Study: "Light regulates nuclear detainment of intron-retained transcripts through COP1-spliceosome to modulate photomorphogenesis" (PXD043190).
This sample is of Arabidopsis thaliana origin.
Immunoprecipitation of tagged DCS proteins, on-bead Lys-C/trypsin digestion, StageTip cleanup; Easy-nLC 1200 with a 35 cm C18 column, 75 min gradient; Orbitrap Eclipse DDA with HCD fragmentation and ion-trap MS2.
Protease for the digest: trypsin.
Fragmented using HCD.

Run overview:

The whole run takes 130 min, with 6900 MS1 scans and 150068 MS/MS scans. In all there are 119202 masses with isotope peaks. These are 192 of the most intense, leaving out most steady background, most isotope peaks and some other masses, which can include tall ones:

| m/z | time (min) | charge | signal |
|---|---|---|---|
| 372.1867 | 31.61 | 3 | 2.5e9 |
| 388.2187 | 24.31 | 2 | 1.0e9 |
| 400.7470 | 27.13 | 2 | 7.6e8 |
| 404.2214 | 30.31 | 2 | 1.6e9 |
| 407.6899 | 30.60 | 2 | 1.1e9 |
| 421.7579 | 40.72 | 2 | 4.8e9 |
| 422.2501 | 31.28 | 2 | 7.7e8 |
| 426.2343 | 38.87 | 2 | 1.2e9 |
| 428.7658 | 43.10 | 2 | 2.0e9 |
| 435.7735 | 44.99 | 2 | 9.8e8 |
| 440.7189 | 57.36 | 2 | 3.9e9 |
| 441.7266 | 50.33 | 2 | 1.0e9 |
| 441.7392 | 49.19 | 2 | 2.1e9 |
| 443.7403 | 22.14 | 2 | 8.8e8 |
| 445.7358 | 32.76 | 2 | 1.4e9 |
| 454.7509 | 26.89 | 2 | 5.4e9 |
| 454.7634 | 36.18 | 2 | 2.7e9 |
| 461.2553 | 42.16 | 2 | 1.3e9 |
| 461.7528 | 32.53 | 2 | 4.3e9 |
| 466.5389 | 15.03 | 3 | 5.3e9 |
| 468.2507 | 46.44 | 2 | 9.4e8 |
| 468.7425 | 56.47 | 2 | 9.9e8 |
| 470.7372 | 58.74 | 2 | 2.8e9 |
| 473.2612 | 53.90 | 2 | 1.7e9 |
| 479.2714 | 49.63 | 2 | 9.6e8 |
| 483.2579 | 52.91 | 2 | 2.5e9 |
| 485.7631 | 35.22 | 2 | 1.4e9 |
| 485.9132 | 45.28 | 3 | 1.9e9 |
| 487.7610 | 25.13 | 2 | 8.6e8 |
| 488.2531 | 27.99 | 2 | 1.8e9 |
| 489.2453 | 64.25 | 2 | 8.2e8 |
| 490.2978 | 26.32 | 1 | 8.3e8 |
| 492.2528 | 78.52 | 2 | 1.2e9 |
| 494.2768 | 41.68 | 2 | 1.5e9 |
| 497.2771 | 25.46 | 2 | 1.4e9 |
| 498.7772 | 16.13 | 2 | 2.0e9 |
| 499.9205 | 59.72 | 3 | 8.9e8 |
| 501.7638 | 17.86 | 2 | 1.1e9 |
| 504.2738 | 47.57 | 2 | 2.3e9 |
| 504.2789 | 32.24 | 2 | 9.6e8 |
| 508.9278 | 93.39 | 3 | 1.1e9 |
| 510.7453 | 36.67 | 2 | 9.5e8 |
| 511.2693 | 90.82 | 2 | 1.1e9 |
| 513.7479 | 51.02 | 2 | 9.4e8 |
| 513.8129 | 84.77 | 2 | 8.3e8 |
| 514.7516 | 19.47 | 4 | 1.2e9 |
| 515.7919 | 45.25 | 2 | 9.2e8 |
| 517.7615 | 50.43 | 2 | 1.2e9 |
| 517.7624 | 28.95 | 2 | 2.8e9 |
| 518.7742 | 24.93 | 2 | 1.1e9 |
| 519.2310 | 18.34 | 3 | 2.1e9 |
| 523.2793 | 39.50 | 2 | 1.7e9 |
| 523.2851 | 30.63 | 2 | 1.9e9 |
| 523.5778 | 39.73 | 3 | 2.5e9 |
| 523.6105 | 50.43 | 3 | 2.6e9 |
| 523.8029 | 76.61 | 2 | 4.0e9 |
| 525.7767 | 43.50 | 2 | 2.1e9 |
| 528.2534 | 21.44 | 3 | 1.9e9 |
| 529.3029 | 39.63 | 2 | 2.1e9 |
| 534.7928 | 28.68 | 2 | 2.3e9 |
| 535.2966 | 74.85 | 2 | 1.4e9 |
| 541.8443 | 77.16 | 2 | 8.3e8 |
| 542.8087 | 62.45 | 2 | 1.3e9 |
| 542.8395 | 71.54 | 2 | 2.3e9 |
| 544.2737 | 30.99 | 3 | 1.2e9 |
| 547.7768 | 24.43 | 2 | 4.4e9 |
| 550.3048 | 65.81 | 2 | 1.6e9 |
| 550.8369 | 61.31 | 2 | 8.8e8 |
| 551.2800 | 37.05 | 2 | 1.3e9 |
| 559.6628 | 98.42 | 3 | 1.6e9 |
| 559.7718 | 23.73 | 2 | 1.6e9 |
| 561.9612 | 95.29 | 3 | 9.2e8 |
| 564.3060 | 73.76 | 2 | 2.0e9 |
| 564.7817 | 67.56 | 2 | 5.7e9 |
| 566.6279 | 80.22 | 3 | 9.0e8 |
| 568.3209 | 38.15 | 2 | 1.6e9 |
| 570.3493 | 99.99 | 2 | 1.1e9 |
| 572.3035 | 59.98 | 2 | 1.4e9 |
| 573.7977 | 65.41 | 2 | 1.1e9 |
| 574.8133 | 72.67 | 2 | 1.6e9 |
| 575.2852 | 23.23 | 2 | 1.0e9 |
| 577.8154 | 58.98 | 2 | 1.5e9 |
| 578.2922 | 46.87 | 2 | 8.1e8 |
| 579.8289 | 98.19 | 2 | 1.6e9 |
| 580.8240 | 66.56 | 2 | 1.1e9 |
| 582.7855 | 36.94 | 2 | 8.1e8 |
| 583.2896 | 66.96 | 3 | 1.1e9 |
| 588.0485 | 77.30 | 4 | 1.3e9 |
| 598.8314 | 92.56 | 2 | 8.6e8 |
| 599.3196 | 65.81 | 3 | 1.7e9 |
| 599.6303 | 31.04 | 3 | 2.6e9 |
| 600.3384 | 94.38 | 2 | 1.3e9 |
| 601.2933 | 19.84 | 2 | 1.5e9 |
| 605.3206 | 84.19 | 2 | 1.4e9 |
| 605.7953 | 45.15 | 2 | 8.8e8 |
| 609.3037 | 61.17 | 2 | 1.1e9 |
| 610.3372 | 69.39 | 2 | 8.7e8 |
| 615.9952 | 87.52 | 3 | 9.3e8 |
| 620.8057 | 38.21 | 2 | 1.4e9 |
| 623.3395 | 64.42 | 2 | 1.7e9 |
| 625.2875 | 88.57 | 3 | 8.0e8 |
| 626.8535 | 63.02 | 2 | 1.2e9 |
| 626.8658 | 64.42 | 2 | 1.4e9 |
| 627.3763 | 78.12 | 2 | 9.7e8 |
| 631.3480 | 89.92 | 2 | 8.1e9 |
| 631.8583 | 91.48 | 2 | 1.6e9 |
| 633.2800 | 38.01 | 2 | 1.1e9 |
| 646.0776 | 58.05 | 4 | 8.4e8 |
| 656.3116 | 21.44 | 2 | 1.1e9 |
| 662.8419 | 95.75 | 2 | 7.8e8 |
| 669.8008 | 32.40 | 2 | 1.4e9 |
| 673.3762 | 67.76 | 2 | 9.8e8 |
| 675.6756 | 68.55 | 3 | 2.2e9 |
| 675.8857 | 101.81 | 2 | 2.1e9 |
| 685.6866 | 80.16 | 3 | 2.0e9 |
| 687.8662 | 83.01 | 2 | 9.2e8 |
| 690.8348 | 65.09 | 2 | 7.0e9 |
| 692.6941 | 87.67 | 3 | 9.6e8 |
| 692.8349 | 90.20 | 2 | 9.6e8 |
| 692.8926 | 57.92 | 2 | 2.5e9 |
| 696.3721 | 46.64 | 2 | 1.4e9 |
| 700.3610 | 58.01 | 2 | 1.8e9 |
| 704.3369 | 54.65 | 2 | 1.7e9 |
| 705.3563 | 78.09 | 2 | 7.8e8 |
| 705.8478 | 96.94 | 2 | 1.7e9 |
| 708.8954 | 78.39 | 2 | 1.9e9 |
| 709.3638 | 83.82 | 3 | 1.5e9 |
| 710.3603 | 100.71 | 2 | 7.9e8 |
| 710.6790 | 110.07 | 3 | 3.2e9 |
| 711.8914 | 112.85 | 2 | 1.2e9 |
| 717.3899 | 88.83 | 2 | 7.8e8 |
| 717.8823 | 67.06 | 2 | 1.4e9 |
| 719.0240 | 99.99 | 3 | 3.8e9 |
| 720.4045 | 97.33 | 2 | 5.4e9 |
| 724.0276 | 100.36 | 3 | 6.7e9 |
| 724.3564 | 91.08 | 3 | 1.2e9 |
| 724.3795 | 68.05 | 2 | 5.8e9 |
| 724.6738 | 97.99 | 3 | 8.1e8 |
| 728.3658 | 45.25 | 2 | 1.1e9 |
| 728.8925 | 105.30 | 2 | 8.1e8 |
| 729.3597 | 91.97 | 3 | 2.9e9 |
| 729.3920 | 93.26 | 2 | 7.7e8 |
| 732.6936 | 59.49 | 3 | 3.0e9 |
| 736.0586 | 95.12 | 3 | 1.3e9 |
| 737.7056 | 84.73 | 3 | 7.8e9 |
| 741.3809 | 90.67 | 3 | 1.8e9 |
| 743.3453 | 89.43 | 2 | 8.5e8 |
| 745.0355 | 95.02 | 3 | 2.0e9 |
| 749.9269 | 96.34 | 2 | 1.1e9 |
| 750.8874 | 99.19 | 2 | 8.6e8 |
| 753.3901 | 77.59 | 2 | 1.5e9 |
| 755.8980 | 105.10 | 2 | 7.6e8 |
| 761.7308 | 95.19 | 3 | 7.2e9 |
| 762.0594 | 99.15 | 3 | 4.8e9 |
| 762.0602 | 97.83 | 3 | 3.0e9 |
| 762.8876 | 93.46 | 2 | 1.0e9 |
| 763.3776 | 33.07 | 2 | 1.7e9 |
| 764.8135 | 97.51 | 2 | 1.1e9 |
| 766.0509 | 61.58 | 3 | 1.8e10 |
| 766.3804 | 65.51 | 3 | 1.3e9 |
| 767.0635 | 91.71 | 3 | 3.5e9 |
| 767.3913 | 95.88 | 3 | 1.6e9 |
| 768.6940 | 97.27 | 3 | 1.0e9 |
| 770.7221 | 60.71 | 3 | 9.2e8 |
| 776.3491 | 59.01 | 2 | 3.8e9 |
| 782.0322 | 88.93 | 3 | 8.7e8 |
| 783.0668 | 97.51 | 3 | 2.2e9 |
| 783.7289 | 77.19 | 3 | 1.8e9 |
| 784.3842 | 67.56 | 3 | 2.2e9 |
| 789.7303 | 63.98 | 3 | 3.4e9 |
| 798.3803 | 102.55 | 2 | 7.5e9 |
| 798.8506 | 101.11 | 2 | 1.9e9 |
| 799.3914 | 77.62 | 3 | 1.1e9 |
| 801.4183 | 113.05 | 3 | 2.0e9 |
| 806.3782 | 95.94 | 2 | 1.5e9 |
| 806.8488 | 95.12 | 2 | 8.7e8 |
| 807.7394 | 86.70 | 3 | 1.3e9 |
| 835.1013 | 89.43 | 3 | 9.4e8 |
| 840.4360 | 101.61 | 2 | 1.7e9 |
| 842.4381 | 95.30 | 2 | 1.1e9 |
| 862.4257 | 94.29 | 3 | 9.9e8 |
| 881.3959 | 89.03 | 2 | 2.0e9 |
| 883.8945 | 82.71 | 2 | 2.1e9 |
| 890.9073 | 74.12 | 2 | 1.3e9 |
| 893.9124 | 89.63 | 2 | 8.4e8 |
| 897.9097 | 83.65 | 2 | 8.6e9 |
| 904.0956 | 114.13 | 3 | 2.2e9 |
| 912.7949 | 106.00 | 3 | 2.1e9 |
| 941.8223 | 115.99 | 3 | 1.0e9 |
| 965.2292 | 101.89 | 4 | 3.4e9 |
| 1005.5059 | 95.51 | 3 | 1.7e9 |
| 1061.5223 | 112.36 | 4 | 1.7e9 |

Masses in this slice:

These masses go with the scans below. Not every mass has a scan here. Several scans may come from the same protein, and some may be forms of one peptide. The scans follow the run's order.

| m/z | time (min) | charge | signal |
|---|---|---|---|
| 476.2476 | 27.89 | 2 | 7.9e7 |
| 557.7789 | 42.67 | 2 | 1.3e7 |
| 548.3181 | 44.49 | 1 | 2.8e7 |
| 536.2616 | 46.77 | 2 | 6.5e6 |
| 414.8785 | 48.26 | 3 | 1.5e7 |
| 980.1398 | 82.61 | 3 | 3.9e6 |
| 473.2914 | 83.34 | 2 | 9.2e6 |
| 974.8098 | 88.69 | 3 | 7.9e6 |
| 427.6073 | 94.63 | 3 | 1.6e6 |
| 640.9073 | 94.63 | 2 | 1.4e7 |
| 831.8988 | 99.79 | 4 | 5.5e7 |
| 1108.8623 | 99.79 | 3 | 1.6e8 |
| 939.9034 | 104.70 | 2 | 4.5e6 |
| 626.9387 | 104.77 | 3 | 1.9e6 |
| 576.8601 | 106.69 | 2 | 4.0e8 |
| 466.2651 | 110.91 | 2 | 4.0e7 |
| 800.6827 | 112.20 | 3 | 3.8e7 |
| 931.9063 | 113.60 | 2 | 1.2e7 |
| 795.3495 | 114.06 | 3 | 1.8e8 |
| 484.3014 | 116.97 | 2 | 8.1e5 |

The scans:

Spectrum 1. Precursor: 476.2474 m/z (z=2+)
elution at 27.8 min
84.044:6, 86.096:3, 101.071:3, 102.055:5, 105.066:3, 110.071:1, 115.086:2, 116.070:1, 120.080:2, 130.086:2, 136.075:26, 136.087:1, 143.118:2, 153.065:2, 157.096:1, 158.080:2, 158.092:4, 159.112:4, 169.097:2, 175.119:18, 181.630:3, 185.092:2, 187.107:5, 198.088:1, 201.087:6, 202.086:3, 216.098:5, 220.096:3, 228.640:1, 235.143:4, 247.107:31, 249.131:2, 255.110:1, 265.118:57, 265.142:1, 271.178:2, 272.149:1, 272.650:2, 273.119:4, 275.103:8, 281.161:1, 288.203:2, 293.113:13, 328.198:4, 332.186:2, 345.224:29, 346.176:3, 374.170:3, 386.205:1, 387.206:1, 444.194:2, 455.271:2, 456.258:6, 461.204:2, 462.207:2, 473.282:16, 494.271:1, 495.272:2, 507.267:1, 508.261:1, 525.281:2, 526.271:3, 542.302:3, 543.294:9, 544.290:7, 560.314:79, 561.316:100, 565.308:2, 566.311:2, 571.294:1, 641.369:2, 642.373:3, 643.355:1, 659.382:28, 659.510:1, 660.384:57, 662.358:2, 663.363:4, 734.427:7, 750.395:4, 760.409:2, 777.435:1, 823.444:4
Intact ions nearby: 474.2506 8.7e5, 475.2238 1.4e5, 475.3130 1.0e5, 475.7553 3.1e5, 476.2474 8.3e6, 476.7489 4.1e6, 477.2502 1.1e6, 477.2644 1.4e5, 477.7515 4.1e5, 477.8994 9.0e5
Annotation: 560.314 -> y5, 265.118 -> a2, 345.224 -> y3, 659.382 -> y6, 136.075 -> imm Y, 175.119 -> y1, 473.282 -> y4, 293.113 -> b2, 275.103 -> b2-H2O, 456.258 -> y4-NH3, 84.044 -> imm E-H2O, 102.055 -> a1, 216.098 -> internal SQ, 187.107 -> internal VS, 328.198 -> y3-NH3, 159.112 -> internal VS-CO, 158.092 -> y1-NH3, 273.119 -> internal SQG, 101.071 -> imm Q, 86.096 -> imm L/I, 374.170 -> b3-H2O, 542.302 -> y5-H2O, 288.203 -> y2, 169.097 -> internal VS-H2O, 455.271 -> y4-H2O, 271.178 -> y2-NH3, 641.369 -> y6-H2O, 461.204 -> b4-H2O, 272.149 -> y5-NH3^2+, 386.205 -> internal SQGL, 198.088 -> internal SQ-H2O, 255.110 -> internal SQG-H2O
Peptide candidates:
#1 EYVSQGLR 99%
Source protein: Ribulose bisphosphate carboxylase/oxygenase activase, chloroplastic (RCA, P10896)

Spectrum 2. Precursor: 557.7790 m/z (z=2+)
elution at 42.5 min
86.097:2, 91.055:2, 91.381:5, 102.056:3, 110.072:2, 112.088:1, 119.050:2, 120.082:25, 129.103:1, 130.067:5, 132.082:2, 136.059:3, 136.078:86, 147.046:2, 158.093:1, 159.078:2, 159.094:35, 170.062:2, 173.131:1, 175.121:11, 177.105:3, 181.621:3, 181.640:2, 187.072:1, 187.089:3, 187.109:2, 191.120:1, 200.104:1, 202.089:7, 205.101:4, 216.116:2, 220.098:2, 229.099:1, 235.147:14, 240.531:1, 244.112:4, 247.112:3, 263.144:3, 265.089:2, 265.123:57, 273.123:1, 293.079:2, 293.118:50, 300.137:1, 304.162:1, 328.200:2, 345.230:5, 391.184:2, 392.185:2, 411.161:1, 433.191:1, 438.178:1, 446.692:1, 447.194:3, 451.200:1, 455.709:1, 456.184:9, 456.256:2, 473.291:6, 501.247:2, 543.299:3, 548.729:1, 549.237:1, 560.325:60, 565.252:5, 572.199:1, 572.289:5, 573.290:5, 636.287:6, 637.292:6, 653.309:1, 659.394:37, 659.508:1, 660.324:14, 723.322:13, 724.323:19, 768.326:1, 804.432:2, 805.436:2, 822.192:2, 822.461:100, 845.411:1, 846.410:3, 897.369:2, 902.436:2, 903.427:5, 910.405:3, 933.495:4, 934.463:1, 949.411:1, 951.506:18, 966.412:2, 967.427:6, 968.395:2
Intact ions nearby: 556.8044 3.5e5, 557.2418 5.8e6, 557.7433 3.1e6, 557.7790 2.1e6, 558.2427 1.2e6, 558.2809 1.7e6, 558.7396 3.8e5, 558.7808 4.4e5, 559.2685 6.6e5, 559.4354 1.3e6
Against scan 1, the neutral mass is about 163.06 Da heavier. Recurring here: that scan's y1, y3, y4, y5 and y6. Shifted by that mass: that scan's b2 to 456.184 (b3 here).
Annotation: 822.461 -> y7, 136.078 -> imm Y, 560.325 -> y5, 265.123 -> a2, 293.118 -> b2, 659.394 -> y6, 951.506 -> y8, 235.147 -> internal YV-CO, 175.121 -> y1, 456.184 -> b3, 473.291 -> y4, 345.230 -> y3, 933.495 -> y8-H2O, 263.144 -> internal YV, 102.056 -> imm E, 543.299 -> y5-NH3, 805.436 -> y7-NH3, 392.185 -> internal EYV, 86.097 -> imm L/I, 328.200 -> y3-NH3, 112.088 -> imm R-NH3, 158.093 -> y1-NH3, 438.178 -> b3-H2O, 273.123 -> internal SQG
Peptide candidates:
#1 YEYVSQGLR 99%
Source protein: Ribulose bisphosphate carboxylase/oxygenase activase, chloroplastic (RCA, P10896)

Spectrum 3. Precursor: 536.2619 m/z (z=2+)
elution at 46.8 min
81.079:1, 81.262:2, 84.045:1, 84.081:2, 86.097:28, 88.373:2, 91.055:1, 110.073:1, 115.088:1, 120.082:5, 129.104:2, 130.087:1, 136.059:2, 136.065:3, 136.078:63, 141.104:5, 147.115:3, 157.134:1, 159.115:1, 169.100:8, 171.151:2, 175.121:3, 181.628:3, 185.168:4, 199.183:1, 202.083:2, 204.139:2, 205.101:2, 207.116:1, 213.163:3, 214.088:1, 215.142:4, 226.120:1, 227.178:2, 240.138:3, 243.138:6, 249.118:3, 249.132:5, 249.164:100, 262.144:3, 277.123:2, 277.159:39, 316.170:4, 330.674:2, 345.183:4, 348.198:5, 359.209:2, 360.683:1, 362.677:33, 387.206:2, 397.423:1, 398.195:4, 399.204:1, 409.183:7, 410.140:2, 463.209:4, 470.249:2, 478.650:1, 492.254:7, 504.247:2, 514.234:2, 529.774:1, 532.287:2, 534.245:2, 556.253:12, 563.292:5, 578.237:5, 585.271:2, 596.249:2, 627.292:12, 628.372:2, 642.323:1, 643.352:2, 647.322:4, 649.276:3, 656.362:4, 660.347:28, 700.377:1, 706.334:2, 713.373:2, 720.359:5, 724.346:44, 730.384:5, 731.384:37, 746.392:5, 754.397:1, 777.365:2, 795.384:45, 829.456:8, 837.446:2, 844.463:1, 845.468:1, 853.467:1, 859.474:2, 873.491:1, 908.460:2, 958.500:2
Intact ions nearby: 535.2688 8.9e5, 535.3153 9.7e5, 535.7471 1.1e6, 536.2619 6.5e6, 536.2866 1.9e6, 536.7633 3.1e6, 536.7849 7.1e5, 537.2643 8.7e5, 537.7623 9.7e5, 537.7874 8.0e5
Annotation: 249.164 -> a2, 136.078 -> imm Y, 795.384 -> y7, 724.346 -> y6, 277.159 -> b2, 731.384 -> y7-CH4SO, 362.677 -> y6^2+, 660.347 -> y6-CH4SO, 86.097 -> imm L/I, 556.253 -> y4, 627.292 -> y5, 169.100 -> internal AP, 492.254 -> y4-CH4SO, 409.183 -> y3, 141.104 -> internal AP-CO, 348.198 -> b3, 563.292 -> y5-CH4SO, 578.237 -> internal PAFM(ox)D, 120.082 -> imm F, 316.170 -> internal PAF, 463.209 -> internal PAFM(ox), 345.183 -> y3-CH4SO, 398.195 -> y7^2+, 262.144 -> y2, 240.138 -> internal APA, 147.115 -> y1, 387.206 -> internal APAF, 129.104 -> y1-H2O, 330.674 -> y6-CH4SO^2+, 706.334 -> y6-H2O, 84.081 -> imm K-NH3, 130.087 -> y1-NH3
Peptide candidates:
#1 YIAPAFM(ox)DK 99%
Source protein: Ribulose bisphosphate carboxylase/oxygenase activase, chloroplastic (RCA, P10896)

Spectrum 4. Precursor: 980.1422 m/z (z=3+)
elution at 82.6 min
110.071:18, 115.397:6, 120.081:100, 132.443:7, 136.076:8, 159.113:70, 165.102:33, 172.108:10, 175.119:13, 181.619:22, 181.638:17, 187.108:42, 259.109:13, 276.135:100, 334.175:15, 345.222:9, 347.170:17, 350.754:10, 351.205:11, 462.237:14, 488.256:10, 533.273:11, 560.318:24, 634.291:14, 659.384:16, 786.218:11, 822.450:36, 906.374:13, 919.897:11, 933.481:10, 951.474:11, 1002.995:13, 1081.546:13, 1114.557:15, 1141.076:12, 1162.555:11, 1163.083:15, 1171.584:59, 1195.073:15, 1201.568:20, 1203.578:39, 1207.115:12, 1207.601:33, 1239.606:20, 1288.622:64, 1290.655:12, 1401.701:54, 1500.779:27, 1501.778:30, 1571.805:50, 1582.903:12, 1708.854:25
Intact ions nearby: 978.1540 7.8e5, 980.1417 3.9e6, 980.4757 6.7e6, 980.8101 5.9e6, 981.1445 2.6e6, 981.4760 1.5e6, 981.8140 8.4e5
Compared with scan 2, the neutral mass is about 1823.86 Da heavier. The peaks in common include that scan's y1, y3, y5, y6 and y7.
Annotation: 120.081 -> imm F, 276.135 -> internal FQ, 159.113 -> a2, 1288.622 -> y11, 1171.584 -> y22-CH4SO^2+, 1401.701 -> y12, 1571.805 -> y14, 187.108 -> b2, 1203.578 -> y22^2+, 822.450 -> y7, 1501.778 -> y13 isotope, 1500.779 -> y13, 1708.854 -> y15, 560.318 -> y5, 1201.568 -> y10, 110.071 -> imm H, 347.170 -> internal FQA, 659.384 -> y6, 334.175 -> b3, 1114.557 -> y9, 1195.073 -> y22-NH3^2+, 462.237 -> b4, 175.119 -> y1, 1081.546 -> y20^2+, 533.273 -> b5, 951.474 -> y8, 933.481 -> y8-H2O, 345.222 -> y3, 136.076 -> imm Y
Peptide candidates:
#1 SVFQAPM(ox)GTGTHHAVLSSYEYVSQGLR 98%
Source protein: Ribulose bisphosphate carboxylase/oxygenase activase, chloroplastic (RCA, P10896)

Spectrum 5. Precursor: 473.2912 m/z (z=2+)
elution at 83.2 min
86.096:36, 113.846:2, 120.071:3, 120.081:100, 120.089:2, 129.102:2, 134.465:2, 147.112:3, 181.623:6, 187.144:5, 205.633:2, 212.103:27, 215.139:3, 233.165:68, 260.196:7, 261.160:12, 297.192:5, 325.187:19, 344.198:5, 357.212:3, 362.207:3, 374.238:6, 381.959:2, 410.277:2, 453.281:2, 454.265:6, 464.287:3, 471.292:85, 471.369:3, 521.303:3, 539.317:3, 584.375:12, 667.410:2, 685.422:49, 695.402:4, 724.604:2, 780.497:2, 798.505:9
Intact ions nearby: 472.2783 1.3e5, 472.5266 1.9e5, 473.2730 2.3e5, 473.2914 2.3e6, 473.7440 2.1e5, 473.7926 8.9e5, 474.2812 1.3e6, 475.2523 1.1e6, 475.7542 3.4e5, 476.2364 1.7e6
Annotation: 120.081 -> imm F, 471.292 -> y4, 233.165 -> a2, 685.422 -> y6, 86.096 -> imm L/I, 212.103 -> internal PN, 325.187 -> internal LPN, 584.375 -> y5, 261.160 -> b2, 798.505 -> y7, 260.196 -> y2, 454.265 -> y4-NH3, 374.238 -> y3, 344.198 -> b3-H2O, 187.144 -> internal LT-CO, 147.112 -> y1, 357.212 -> y3-NH3, 215.139 -> internal LT, 362.207 -> b3, 464.287 -> p-H2O^2+, 667.410 -> y6-H2O, 129.102 -> y1-H2O, 453.281 -> y4-H2O, 780.497 -> y7-H2O
Peptide candidates:
#1 FLTLPNIK 99%
Source protein: Ribulose bisphosphate carboxylase/oxygenase activase, chloroplastic (RCA, P10896)

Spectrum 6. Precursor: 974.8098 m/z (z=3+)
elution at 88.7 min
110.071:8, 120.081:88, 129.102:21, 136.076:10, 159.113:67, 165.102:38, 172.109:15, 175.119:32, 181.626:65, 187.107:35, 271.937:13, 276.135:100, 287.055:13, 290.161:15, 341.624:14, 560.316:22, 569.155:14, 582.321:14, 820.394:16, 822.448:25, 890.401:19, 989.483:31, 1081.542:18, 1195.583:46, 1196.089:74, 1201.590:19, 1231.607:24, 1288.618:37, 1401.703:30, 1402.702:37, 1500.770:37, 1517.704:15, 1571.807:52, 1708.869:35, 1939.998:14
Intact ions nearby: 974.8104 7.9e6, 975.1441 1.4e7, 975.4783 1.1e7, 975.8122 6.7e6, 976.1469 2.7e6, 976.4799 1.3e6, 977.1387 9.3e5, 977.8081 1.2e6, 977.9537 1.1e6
Relative to scan 4, the neutral mass is about 16.00 Da lighter. Shared peaks include that scan's y7, y10, y11, y12, y13, y14, y15 and y20^2+. Shifted by that mass, divided by the ion's charge: scan 4's y22^2+ to 1195.583.
Annotation: 276.135 -> internal FQ, 120.081 -> imm F, 1196.089 -> y22^2+ isotope, 159.113 -> a2, 1571.807 -> y14, 1195.583 -> y22^2+, 1402.702 -> y12 isotope, 1500.770 -> y13, 1288.618 -> y11, 1708.869 -> y15, 187.107 -> b2, 175.119 -> y1, 1401.703 -> y12, 822.448 -> y7, 560.316 -> y5, 1201.590 -> y10, 1081.542 -> y20^2+, 136.076 -> imm Y, 110.071 -> imm H
Peptide candidates:
#1 SVFQAPMGTGTHHAVLSSYEYVSQGLR 90%
Source protein: Ribulose bisphosphate carboxylase/oxygenase activase, chloroplastic (RCA, P10896)

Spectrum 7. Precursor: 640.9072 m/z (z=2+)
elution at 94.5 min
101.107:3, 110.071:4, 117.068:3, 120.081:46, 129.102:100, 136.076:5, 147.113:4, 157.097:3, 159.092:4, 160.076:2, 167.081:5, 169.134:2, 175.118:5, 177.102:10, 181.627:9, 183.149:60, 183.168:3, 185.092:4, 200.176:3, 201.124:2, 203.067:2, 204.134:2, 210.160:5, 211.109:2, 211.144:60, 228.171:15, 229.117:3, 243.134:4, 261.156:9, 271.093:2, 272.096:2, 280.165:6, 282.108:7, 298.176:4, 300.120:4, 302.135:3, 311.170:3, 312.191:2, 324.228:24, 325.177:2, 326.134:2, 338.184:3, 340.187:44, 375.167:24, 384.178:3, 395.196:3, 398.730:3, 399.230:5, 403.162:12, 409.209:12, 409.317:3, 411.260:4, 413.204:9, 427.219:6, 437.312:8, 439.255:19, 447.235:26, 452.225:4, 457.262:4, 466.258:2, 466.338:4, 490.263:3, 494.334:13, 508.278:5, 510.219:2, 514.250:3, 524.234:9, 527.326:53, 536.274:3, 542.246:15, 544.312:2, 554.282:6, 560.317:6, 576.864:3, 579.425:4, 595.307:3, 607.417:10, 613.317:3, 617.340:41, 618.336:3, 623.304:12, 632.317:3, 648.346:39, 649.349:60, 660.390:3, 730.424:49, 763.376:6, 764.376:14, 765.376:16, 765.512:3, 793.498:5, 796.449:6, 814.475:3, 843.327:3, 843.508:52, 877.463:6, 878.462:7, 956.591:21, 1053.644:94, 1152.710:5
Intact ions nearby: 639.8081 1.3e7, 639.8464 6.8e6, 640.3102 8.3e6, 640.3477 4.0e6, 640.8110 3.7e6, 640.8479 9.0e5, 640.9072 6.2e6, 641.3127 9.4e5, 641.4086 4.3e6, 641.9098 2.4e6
Annotation: 129.102 -> y1-H2O, 1053.644 -> y10, 211.144 -> b2-NH3, 527.326 -> y10^2+, 843.508 -> y8, 730.424 -> y7, 617.340 -> y6, 447.235 -> y4, 324.228 -> b6-NH3^2+, 956.591 -> y9, 228.171 -> b2, 494.334 -> internal PLILG, 607.417 -> internal PLILGI, 261.156 -> y3, 437.312 -> internal PLIL, 560.317 -> y5, 210.160 -> b2-H2O, 1152.710 -> y11, 159.092 -> imm W, 147.113 -> y1, 576.864 -> y11^2+, 200.176 -> a2, 101.107 -> a1, 204.134 -> y2
Peptide candidates:
#1 KVPLILGIWGGK 99%
Source protein: Ribulose bisphosphate carboxylase/oxygenase activase, chloroplastic (RCA, P10896)

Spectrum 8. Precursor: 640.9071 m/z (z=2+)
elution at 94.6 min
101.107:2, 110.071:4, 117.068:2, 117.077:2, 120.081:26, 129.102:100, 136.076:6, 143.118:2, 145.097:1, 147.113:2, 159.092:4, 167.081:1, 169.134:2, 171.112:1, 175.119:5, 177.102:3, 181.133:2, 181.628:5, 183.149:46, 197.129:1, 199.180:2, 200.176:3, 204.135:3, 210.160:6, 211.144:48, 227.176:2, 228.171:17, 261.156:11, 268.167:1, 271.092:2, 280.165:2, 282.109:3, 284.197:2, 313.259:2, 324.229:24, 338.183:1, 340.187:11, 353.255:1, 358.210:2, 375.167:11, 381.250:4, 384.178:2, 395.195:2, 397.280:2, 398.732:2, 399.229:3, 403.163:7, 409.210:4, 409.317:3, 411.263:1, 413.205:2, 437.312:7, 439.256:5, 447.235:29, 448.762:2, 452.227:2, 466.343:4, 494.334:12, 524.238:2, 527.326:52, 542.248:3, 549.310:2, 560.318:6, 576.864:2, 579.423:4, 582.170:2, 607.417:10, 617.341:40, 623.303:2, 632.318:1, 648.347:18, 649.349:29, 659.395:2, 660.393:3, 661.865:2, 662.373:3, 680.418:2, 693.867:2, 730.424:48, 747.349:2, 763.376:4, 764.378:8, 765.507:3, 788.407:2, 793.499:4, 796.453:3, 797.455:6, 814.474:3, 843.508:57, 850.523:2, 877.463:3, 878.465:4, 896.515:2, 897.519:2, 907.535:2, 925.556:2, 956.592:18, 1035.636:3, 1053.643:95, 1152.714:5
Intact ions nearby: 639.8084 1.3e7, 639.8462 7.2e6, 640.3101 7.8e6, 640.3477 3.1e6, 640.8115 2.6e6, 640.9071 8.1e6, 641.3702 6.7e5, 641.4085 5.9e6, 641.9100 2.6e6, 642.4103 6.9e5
Same precursor as scan 7 and at about the same time. Shared peaks include scan 7's y6, y7, y8, y9, y10, y10^2+, y11 and y11^2+.
Annotation: 129.102 -> y1-H2O, 1053.643 -> y10, 843.508 -> y8, 527.326 -> y10^2+, 730.424 -> y7, 211.144 -> b2-NH3, 617.341 -> y6, 447.235 -> y4, 324.229 -> b6-NH3^2+, 956.592 -> y9, 228.171 -> b2, 494.334 -> internal PLILG, 261.156 -> y3, 607.417 -> internal PLILGI, 437.312 -> internal PLIL, 210.160 -> b2-H2O, 560.318 -> y5, 1152.714 -> y11, 159.092 -> imm W, 204.135 -> y2, 200.176 -> a2, 397.280 -> internal LILG, 169.134 -> internal VP-CO, 143.118 -> internal LG-CO, 284.197 -> internal ILG, 147.113 -> y1, 227.176 -> internal LI, 576.864 -> y11^2+, 101.107 -> a1, 199.180 -> internal LI-CO, 197.129 -> internal VP, 171.112 -> internal LG
Peptide candidates:
#1 KVPLILGIWGGK 99%
Source protein: Ribulose bisphosphate carboxylase/oxygenase activase, chloroplastic (RCA, P10896)

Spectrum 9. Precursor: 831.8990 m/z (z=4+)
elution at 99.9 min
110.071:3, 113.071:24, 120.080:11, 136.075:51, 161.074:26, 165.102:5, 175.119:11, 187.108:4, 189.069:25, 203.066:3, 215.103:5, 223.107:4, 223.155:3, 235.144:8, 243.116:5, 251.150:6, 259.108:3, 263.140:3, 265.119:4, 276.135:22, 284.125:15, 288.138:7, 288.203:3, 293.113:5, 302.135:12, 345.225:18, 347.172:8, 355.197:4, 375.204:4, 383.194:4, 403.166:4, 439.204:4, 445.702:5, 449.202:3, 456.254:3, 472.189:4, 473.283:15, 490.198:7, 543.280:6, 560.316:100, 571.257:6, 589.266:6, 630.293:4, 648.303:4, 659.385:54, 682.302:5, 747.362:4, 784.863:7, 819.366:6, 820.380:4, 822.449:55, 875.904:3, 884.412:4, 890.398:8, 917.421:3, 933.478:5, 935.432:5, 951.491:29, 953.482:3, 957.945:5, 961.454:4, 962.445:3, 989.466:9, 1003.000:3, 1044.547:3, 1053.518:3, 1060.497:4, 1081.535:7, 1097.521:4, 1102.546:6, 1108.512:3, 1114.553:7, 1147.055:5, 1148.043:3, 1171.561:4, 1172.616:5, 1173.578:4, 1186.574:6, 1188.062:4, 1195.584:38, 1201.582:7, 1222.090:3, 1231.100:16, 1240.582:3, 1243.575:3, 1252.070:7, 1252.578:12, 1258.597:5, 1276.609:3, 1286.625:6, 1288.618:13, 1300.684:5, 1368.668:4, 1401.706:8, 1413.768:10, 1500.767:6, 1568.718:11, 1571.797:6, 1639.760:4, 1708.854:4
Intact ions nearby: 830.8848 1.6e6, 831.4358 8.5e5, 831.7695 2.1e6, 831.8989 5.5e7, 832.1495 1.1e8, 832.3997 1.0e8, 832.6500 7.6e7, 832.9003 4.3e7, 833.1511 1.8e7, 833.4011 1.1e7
Against scan 6, the neutral mass is about 402.16 Da heavier. Recurring here: scan 6's y10, y11, y12, y13, y14, y15, y20^2+ and y22^2+. Shifted by that mass: that scan's b2 to 589.266 (b6 here).
Annotation: 560.316 -> y5, 822.449 -> y7, 659.385 -> y6, 136.075 -> imm Y, 1195.584 -> y22^2+, 951.491 -> y8, 161.074 -> a2, 189.069 -> b2, 276.135 -> internal FQ, 345.225 -> y3, 1231.100 -> y23^2+, 473.283 -> y4, 284.125 -> internal VDS-H2O, 1288.618 -> y11, 302.135 -> internal VDS, 1252.578 -> b24^2+ isotope, 120.080 -> imm F, 175.119 -> y1, 235.144 -> internal YV-CO, 1401.706 -> y12, 347.172 -> internal FQA, 1201.582 -> y10, 1114.553 -> y9, 288.138 -> b3, 1252.070 -> b24^2+, 490.198 -> b5, 1081.535 -> y20^2+, 589.266 -> b6, 1186.574 -> y22-H2O^2+, 1571.797 -> y14, 1500.767 -> y13, 1286.625 -> y24-NH3^2+, 571.257 -> b6-H2O, 935.432 -> b9, 293.113 -> internal YE, 1147.055 -> y21^2+, 933.478 -> y8-H2O, 215.103 -> internal VD, 1368.668 -> y25^2+, 403.166 -> b4, 1097.521 -> y9-NH3, 265.119 -> internal YE-CO, 472.189 -> b5-H2O, 1708.854 -> y15, 375.204 -> internal VFQ, 187.108 -> internal SV, 288.203 -> y2, 263.140 -> internal YV, 962.445 -> b19^2+, 110.071 -> imm H, 449.202 -> internal DSVF, 456.254 -> y4-NH3, 1222.090 -> y23-H2O^2+, 917.421 -> b9-H2O, 203.066 -> internal DS
Peptide candidates:
#1 GMVDSVFQAPMGTGTHHAVLSSYEYVSQGLR 99%
Source protein: Ribulose bisphosphate carboxylase/oxygenase activase, chloroplastic (RCA, P10896)

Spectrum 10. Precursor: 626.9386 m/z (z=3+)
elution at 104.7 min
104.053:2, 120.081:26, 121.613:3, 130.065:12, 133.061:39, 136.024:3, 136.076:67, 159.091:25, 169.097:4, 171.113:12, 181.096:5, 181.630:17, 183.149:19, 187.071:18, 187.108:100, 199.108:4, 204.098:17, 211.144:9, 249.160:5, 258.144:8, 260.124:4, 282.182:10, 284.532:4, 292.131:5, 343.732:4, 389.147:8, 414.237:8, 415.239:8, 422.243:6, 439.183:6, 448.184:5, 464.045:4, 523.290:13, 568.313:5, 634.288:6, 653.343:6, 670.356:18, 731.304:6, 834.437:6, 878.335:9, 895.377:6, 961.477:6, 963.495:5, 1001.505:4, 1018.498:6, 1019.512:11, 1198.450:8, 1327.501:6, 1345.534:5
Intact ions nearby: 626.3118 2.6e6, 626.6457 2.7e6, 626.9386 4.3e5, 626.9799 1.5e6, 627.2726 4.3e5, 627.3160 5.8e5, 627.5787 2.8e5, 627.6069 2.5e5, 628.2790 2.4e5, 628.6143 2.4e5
Annotation: 187.108 -> y2, 136.076 -> imm Y, 120.081 -> imm F, 282.182 -> internal IAP, 878.335 -> b7-NH3, 1198.450 -> b10, 389.147 -> b3-NH3, 258.144 -> y3, 1327.501 -> b11-H2O, 634.288 -> b5, 731.304 -> b6-NH3, 895.377 -> b7, 1345.534 -> b11, 292.131 -> b2, 169.097 -> y2-H2O, 104.053 -> imm M
Peptide candidates:
#1 QYNLDNM(ox)MDGFYIAPA 90%
Source protein: Ribulose bisphosphate carboxylase/oxygenase activase, chloroplastic (RCA, P10896)

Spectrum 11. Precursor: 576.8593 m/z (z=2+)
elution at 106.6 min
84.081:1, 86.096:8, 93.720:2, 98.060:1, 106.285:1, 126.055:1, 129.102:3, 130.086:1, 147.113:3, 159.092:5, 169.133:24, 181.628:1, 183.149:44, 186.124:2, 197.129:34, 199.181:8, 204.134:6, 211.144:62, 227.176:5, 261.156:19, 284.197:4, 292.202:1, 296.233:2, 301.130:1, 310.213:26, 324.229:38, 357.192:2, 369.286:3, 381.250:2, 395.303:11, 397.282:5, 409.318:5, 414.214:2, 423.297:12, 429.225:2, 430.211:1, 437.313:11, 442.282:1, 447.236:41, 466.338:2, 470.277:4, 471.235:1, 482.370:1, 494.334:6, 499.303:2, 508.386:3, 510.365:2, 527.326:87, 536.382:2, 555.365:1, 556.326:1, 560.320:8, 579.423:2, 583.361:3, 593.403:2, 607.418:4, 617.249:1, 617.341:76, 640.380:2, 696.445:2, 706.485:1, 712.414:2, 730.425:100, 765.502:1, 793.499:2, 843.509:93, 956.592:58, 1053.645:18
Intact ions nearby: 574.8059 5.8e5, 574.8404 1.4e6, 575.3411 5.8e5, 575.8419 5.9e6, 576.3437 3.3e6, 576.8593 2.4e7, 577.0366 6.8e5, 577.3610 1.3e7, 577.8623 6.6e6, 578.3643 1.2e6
Relative to scan 8, this peptide measures about 128.10 Da lighter. Recurring here: that scan's y4, y5, y6, y7, y8, y9, y10 and y10^2+.
Annotation: 730.425 -> y7, 843.509 -> y8, 527.326 -> y10^2+, 617.341 -> y6, 211.144 -> internal PL, 956.592 -> y9, 183.149 -> internal PL-CO, 447.236 -> y4, 324.229 -> internal PLI, 197.129 -> b2, 310.213 -> b3, 169.133 -> a2, 261.156 -> y3, 1053.645 -> y10, 423.297 -> b4, 437.313 -> internal PLIL, 395.303 -> a4, 86.096 -> imm L/I, 199.181 -> internal LI-CO, 560.320 -> y5, 204.134 -> y2, 494.334 -> internal PLILG, 159.092 -> imm W, 227.176 -> internal LI, 397.282 -> internal LILG, 607.418 -> internal PLILGI, 470.277 -> internal LGIW, 284.197 -> internal ILG, 129.102 -> y1-H2O, 147.113 -> y1, 508.386 -> a5, 536.382 -> b5, 414.214 -> internal GIWG, 357.192 -> internal GIW, 593.403 -> b6, 429.225 -> y4-H2O, 186.124 -> y2-H2O, 292.202 -> b3-H2O, 430.211 -> y4-NH3, 130.086 -> y1-NH3, 706.485 -> b7, 301.130 -> internal WGG, 84.081 -> imm K-NH3
Peptide candidates:
#1 VPLILGIWGGK 99%
Source protein: Ribulose bisphosphate carboxylase/oxygenase activase, chloroplastic (RCA, P10896)

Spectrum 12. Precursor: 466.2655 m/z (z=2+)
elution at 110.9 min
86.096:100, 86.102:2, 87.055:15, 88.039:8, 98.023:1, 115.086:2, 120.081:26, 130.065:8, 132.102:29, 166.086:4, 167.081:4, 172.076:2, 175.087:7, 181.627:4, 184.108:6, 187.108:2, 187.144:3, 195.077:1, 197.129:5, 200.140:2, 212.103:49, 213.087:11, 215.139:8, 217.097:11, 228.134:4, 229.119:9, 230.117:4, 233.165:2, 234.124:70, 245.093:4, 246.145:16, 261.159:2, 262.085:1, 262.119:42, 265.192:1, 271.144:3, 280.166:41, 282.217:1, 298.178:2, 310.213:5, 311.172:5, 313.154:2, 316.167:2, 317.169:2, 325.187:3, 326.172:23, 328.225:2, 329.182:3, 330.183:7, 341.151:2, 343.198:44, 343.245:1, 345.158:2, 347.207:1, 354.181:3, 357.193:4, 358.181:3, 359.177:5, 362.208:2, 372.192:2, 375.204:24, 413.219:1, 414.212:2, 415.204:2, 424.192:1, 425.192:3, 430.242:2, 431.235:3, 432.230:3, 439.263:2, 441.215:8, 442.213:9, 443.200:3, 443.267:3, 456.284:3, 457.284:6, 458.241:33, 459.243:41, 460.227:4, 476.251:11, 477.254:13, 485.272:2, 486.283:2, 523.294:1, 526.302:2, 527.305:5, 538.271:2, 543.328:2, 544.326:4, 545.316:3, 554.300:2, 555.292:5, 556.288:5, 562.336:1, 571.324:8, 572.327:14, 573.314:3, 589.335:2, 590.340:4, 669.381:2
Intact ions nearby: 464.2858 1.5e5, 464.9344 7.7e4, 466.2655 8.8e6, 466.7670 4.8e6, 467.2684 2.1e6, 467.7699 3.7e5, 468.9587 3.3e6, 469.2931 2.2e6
Annotation: 86.096 -> imm L/I, 234.124 -> a2, 212.103 -> internal PN, 343.198 -> y3, 262.119 -> b2, 458.241 -> b4-H2O, 132.102 -> y1, 120.081 -> imm F, 375.204 -> b3, 326.172 -> y3-NH3, 246.145 -> y2, 87.055 -> a1, 476.251 -> b4, 229.119 -> y2-NH3, 215.139 -> internal LT, 571.324 -> b5-H2O, 184.108 -> internal PN-CO, 310.213 -> internal LTL-H2O, 197.129 -> internal LT-H2O, 228.134 -> y2-H2O, 245.093 -> b2-NH3, 357.193 -> b3-H2O, 456.284 -> y4, 325.187 -> y3-H2O, 187.144 -> internal LT-CO, 589.335 -> b5, 233.165 -> internal FL-CO, 362.208 -> internal FLT, 261.159 -> internal FL, 328.225 -> internal LTL, 347.207 -> a3
Peptide candidates:
#1 NFLTLPNI 99%
Source protein: Ribulose bisphosphate carboxylase/oxygenase activase, chloroplastic (RCA, P10896) (or a close relative)

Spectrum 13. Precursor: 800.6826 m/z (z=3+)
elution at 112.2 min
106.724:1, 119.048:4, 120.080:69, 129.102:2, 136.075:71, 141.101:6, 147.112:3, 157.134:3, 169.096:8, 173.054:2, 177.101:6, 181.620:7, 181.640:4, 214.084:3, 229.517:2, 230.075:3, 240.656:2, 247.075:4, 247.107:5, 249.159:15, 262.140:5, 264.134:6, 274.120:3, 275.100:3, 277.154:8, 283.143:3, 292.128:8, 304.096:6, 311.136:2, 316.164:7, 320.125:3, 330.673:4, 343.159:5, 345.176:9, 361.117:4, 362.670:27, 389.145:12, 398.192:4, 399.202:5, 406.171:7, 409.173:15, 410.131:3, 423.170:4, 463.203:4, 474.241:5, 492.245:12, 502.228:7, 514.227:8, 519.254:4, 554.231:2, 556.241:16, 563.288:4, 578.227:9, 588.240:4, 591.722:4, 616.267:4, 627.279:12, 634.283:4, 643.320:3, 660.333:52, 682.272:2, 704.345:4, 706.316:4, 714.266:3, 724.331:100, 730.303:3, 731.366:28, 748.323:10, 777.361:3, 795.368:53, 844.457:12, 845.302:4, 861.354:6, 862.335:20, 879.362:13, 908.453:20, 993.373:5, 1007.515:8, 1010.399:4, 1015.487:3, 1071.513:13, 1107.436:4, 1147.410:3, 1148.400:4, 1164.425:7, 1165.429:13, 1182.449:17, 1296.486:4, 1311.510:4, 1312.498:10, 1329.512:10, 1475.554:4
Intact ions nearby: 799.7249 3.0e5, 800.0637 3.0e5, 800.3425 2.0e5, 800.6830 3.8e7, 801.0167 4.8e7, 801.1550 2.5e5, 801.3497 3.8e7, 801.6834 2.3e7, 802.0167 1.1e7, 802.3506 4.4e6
Relative to scan 3, this peptide measures about 1328.52 Da heavier. Recurring here: scan 3's y2, y3, y4, y5, y6, y6^2+, y7 and y7^2+.
Annotation: 724.331 -> y6, 136.075 -> imm Y, 120.080 -> imm F, 795.368 -> y7, 660.333 -> y6-CH4SO, 731.366 -> y7-CH4SO, 362.670 -> y6^2+, 908.453 -> y8, 862.335 -> b7-NH3, 1182.449 -> b10, 556.241 -> y4, 249.159 -> internal YI-CO, 409.173 -> y3, 1165.429 -> b10-NH3, 1071.513 -> y9, 879.362 -> b7, 844.457 -> y8-CH4SO, 492.245 -> y4-CH4SO, 627.279 -> y5, 389.145 -> b3-NH3, 748.323 -> b6, 1329.512 -> b11, 1312.498 -> b11-NH3, 578.227 -> internal PAFM(ox)D, 345.176 -> y3-CH4SO, 1007.515 -> y9-CH4SO, 277.154 -> internal YI, 292.128 -> b2, 169.096 -> internal AP, 406.171 -> b3, 316.164 -> internal PAF, 502.228 -> b4-NH3, 861.354 -> b7-H2O, 141.101 -> internal AP-CO, 264.134 -> a2, 304.096 -> internal MDG, 343.159 -> internal NLD, 262.140 -> y2, 993.373 -> b8-NH3, 616.267 -> b5-H2O, 1010.399 -> b8, 1475.554 -> b12-NH3, 463.203 -> internal PAFM(ox), 706.316 -> y6-H2O, 361.117 -> internal DNM, 519.254 -> b4, 1311.510 -> b11-H2O, 330.673 -> y6-CH4SO^2+, 398.192 -> y7^2+, 247.075 -> internal MD, 634.283 -> b5, 283.143 -> internal FY-CO, 274.120 -> b2-H2O, 275.100 -> b2-NH3, 777.361 -> y7-H2O, 230.075 -> internal DN, 320.125 -> internal DGF, 147.112 -> y1, 311.136 -> internal FY, 173.054 -> internal DG, 129.102 -> y1-H2O
Peptide candidates:
#1 QYNLDNMMDGFYIAPAFM(ox)DK 99%
Source protein: Ribulose bisphosphate carboxylase/oxygenase activase, chloroplastic (RCA, P10896)

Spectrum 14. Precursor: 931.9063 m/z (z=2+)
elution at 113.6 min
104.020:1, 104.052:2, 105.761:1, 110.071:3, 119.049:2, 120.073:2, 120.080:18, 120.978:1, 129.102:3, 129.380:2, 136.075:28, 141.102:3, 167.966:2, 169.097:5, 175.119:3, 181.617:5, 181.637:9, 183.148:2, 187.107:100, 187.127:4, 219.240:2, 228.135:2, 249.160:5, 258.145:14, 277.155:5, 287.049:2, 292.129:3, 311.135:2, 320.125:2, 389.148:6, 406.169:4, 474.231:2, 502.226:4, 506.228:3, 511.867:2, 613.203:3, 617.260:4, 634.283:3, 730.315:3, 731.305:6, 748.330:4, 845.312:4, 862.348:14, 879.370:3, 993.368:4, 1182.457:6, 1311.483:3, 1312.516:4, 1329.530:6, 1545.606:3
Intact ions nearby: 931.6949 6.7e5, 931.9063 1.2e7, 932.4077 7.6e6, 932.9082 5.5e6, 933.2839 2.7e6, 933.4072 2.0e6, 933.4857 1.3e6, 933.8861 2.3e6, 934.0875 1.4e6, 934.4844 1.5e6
Against scan 10, this peptide measures about 16.00 Da lighter. Recurring here: scan 10's b2, b5, y2 and y3. Shifted by that mass: that scan's b7 to 879.370, b10 to 1182.457, b11 to 1329.530.
Annotation: 187.107 -> y2, 136.075 -> imm Y, 120.080 -> imm F, 258.145 -> y3, 862.348 -> b7-NH3, 1182.457 -> b10, 389.148 -> b3-NH3, 1329.530 -> b11, 731.305 -> b6-NH3, 277.155 -> internal YI, 169.097 -> y2-H2O, 249.160 -> internal YI-CO, 502.226 -> b4-NH3, 748.330 -> b6, 406.169 -> b3, 617.260 -> b5-NH3, 879.370 -> b7, 730.315 -> b6-H2O, 292.129 -> b2, 506.228 -> internal YNLD, 634.283 -> b5, 320.125 -> internal DGF, 228.135 -> internal NL, 104.052 -> imm M
Peptide candidates:
#1 QYNLDNMMDGFYIAPA 99%
Source protein: Ribulose bisphosphate carboxylase/oxygenase activase, chloroplastic (RCA, P10896)

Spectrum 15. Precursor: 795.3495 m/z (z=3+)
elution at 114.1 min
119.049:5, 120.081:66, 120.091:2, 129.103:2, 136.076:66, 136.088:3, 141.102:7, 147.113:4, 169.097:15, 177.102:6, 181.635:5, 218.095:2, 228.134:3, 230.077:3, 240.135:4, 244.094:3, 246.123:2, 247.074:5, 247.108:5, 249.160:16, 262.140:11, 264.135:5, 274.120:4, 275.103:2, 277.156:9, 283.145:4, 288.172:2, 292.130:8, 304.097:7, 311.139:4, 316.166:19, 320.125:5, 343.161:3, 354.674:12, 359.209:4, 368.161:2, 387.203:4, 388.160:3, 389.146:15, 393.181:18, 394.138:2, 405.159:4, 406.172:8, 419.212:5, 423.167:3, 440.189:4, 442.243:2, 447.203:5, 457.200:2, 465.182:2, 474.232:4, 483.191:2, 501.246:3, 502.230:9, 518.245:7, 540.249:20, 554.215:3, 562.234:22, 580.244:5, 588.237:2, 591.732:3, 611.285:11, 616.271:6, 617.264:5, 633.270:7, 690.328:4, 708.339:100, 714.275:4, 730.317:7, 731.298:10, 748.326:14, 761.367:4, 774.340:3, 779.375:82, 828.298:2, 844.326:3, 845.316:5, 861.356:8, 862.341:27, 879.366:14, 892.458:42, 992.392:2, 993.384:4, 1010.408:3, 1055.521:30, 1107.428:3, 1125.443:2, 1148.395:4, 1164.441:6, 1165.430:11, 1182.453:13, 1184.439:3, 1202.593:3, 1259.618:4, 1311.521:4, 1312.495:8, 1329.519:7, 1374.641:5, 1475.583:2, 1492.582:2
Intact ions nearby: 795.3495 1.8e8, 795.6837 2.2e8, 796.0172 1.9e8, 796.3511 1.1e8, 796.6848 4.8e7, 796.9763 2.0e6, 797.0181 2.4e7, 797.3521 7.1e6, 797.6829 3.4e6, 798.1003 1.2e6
Against scan 13, the neutral mass is about 16.00 Da lighter. Recurring here: scan 13's b3, b6, b7, b8, b10, b11, y1 and y2. Moved by the same mass, divided by the ion's charge: that scan's y3 to 393.181, y4 to 540.249, y5 to 611.285, y6 to 708.339, y6^2+ to 354.674.
Annotation: 708.339 -> y6, 779.375 -> y7, 136.076 -> imm Y, 120.081 -> imm F, 892.458 -> y8, 1055.521 -> y9, 862.341 -> b7-NH3, 562.234 -> internal PAFMD, 540.249 -> y4, 316.166 -> internal PAF, 393.181 -> y3, 249.160 -> internal YI-CO, 389.146 -> b3-NH3, 169.097 -> internal AP, 879.366 -> b7, 748.326 -> b6, 1182.453 -> b10, 354.674 -> y6^2+, 262.140 -> y2, 611.285 -> y5, 1165.430 -> b10-NH3, 731.298 -> b6-NH3, 277.156 -> internal YI, 502.230 -> b4-NH3, 861.356 -> b7-H2O, 292.130 -> b2, 1312.495 -> b11-NH3, 406.172 -> b3, 1329.519 -> b11, 141.102 -> internal AP-CO, 304.097 -> internal MDG, 730.317 -> b6-H2O, 1164.441 -> b10-H2O, 616.271 -> b5-H2O, 1374.641 -> y12, 320.125 -> internal DGF, 247.074 -> internal MD, 447.203 -> internal PAFM, 264.135 -> a2, 387.203 -> internal APAF, 690.328 -> y6-H2O, 147.113 -> y1, 1311.521 -> b11-H2O, 311.139 -> internal FY, 240.135 -> internal APA, 761.367 -> y7-H2O, 1259.618 -> y11, 283.145 -> internal FY-CO, 274.120 -> b2-H2O, 993.384 -> b8-NH3, 388.160 -> b3-H2O, 1107.428 -> b9-H2O, 1202.593 -> y10, 1010.408 -> b8, 501.246 -> b4-H2O, 230.077 -> internal DN, 228.134 -> internal NL, 343.161 -> internal NLD, 465.182 -> internal AFMD, 275.103 -> b2-NH3, 483.191 -> internal DGFY, 992.392 -> b8-H2O, 1492.582 -> b12, 368.161 -> internal GFY, 129.103 -> y1-H2O, 1125.443 -> b9
Peptide candidates:
#1 QYNLDNMMDGFYIAPAFMDK 99%
Source protein: Ribulose bisphosphate carboxylase/oxygenase activase, chloroplastic (RCA, P10896)

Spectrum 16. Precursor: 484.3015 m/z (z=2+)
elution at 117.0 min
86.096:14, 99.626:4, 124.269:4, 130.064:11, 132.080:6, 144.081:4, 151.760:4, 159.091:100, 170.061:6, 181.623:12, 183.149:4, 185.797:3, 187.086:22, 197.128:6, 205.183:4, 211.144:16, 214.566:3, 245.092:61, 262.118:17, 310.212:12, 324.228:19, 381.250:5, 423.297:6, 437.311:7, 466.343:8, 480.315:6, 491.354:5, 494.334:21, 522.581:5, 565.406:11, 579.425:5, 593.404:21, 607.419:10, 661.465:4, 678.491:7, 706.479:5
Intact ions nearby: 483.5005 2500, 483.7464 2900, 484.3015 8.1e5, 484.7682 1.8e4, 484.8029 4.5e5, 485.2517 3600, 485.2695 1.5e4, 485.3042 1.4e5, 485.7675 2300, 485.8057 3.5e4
Relative to scan 11, this peptide measures about 185.12 Da lighter. Recurring here: scan 11's b2, b3, b4, b6 and b7. Shifted by that mass: that scan's y4 to 262.118 (y2 here).
Annotation: 159.091 -> imm W, 593.404 -> b6, 494.334 -> internal PLILG, 324.228 -> internal PLI, 262.118 -> y2, 86.096 -> imm L/I, 310.212 -> b3, 565.406 -> a6, 607.419 -> internal PLILGI, 437.311 -> internal PLIL, 678.491 -> a7, 423.297 -> b4, 197.128 -> b2, 706.479 -> b7
Peptide candidates:
#1 VPLILGIWG 98%
Source protein: Ribulose bisphosphate carboxylase/oxygenase activase, chloroplastic (RCA, P10896)

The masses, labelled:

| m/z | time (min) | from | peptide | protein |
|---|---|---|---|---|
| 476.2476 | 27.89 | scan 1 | EYVSQGLR | RCA |
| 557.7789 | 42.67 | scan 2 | YEYVSQGLR | RCA |
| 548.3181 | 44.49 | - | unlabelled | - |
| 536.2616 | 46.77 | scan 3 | YIAPAFM(ox)DK | RCA |
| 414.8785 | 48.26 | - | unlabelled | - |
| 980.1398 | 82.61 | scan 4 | SVFQAPM(ox)GTGTHHAVLSSYEYVSQGLR | RCA |
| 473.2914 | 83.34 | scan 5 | FLTLPNIK | RCA |
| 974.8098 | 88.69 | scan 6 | SVFQAPMGTGTHHAVLSSYEYVSQGLR | RCA |
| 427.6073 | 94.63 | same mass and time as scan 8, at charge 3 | KVPLILGIWGGK | RCA |
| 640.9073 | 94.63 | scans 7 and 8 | KVPLILGIWGGK | RCA |
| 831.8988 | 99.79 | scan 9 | GMVDSVFQAPMGTGTHHAVLSSYEYVSQGLR | RCA |
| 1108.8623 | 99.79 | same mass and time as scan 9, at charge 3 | GMVDSVFQAPMGTGTHHAVLSSYEYVSQGLR | RCA |
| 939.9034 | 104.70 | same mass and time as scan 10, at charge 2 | QYNLDNM(ox)MDGFYIAPA | RCA |
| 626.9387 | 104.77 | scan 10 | QYNLDNM(ox)MDGFYIAPA | RCA |
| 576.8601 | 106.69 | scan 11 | VPLILGIWGGK | RCA |
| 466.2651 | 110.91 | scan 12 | NFLTLPNI | RCA (or a close relative) |
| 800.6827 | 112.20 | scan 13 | QYNLDNMMDGFYIAPAFM(ox)DK | RCA |
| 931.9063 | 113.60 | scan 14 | QYNLDNMMDGFYIAPA | RCA |
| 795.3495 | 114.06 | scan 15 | QYNLDNMMDGFYIAPAFMDK | RCA |
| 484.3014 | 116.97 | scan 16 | VPLILGIWG | RCA |

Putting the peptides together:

- Scans 1, 2, 3, 4, 5, 6, 7, 8, 9, 10, 11, 12, 13, 14, 15 and 16: 12 peptides of Ribulose bisphosphate carboxylase/oxygenase activase, chloroplastic (RCA, P10896). These scans cover residues 90-140 and 148-167 of its 474 residues. 1 of the peptides could also come from a close relative.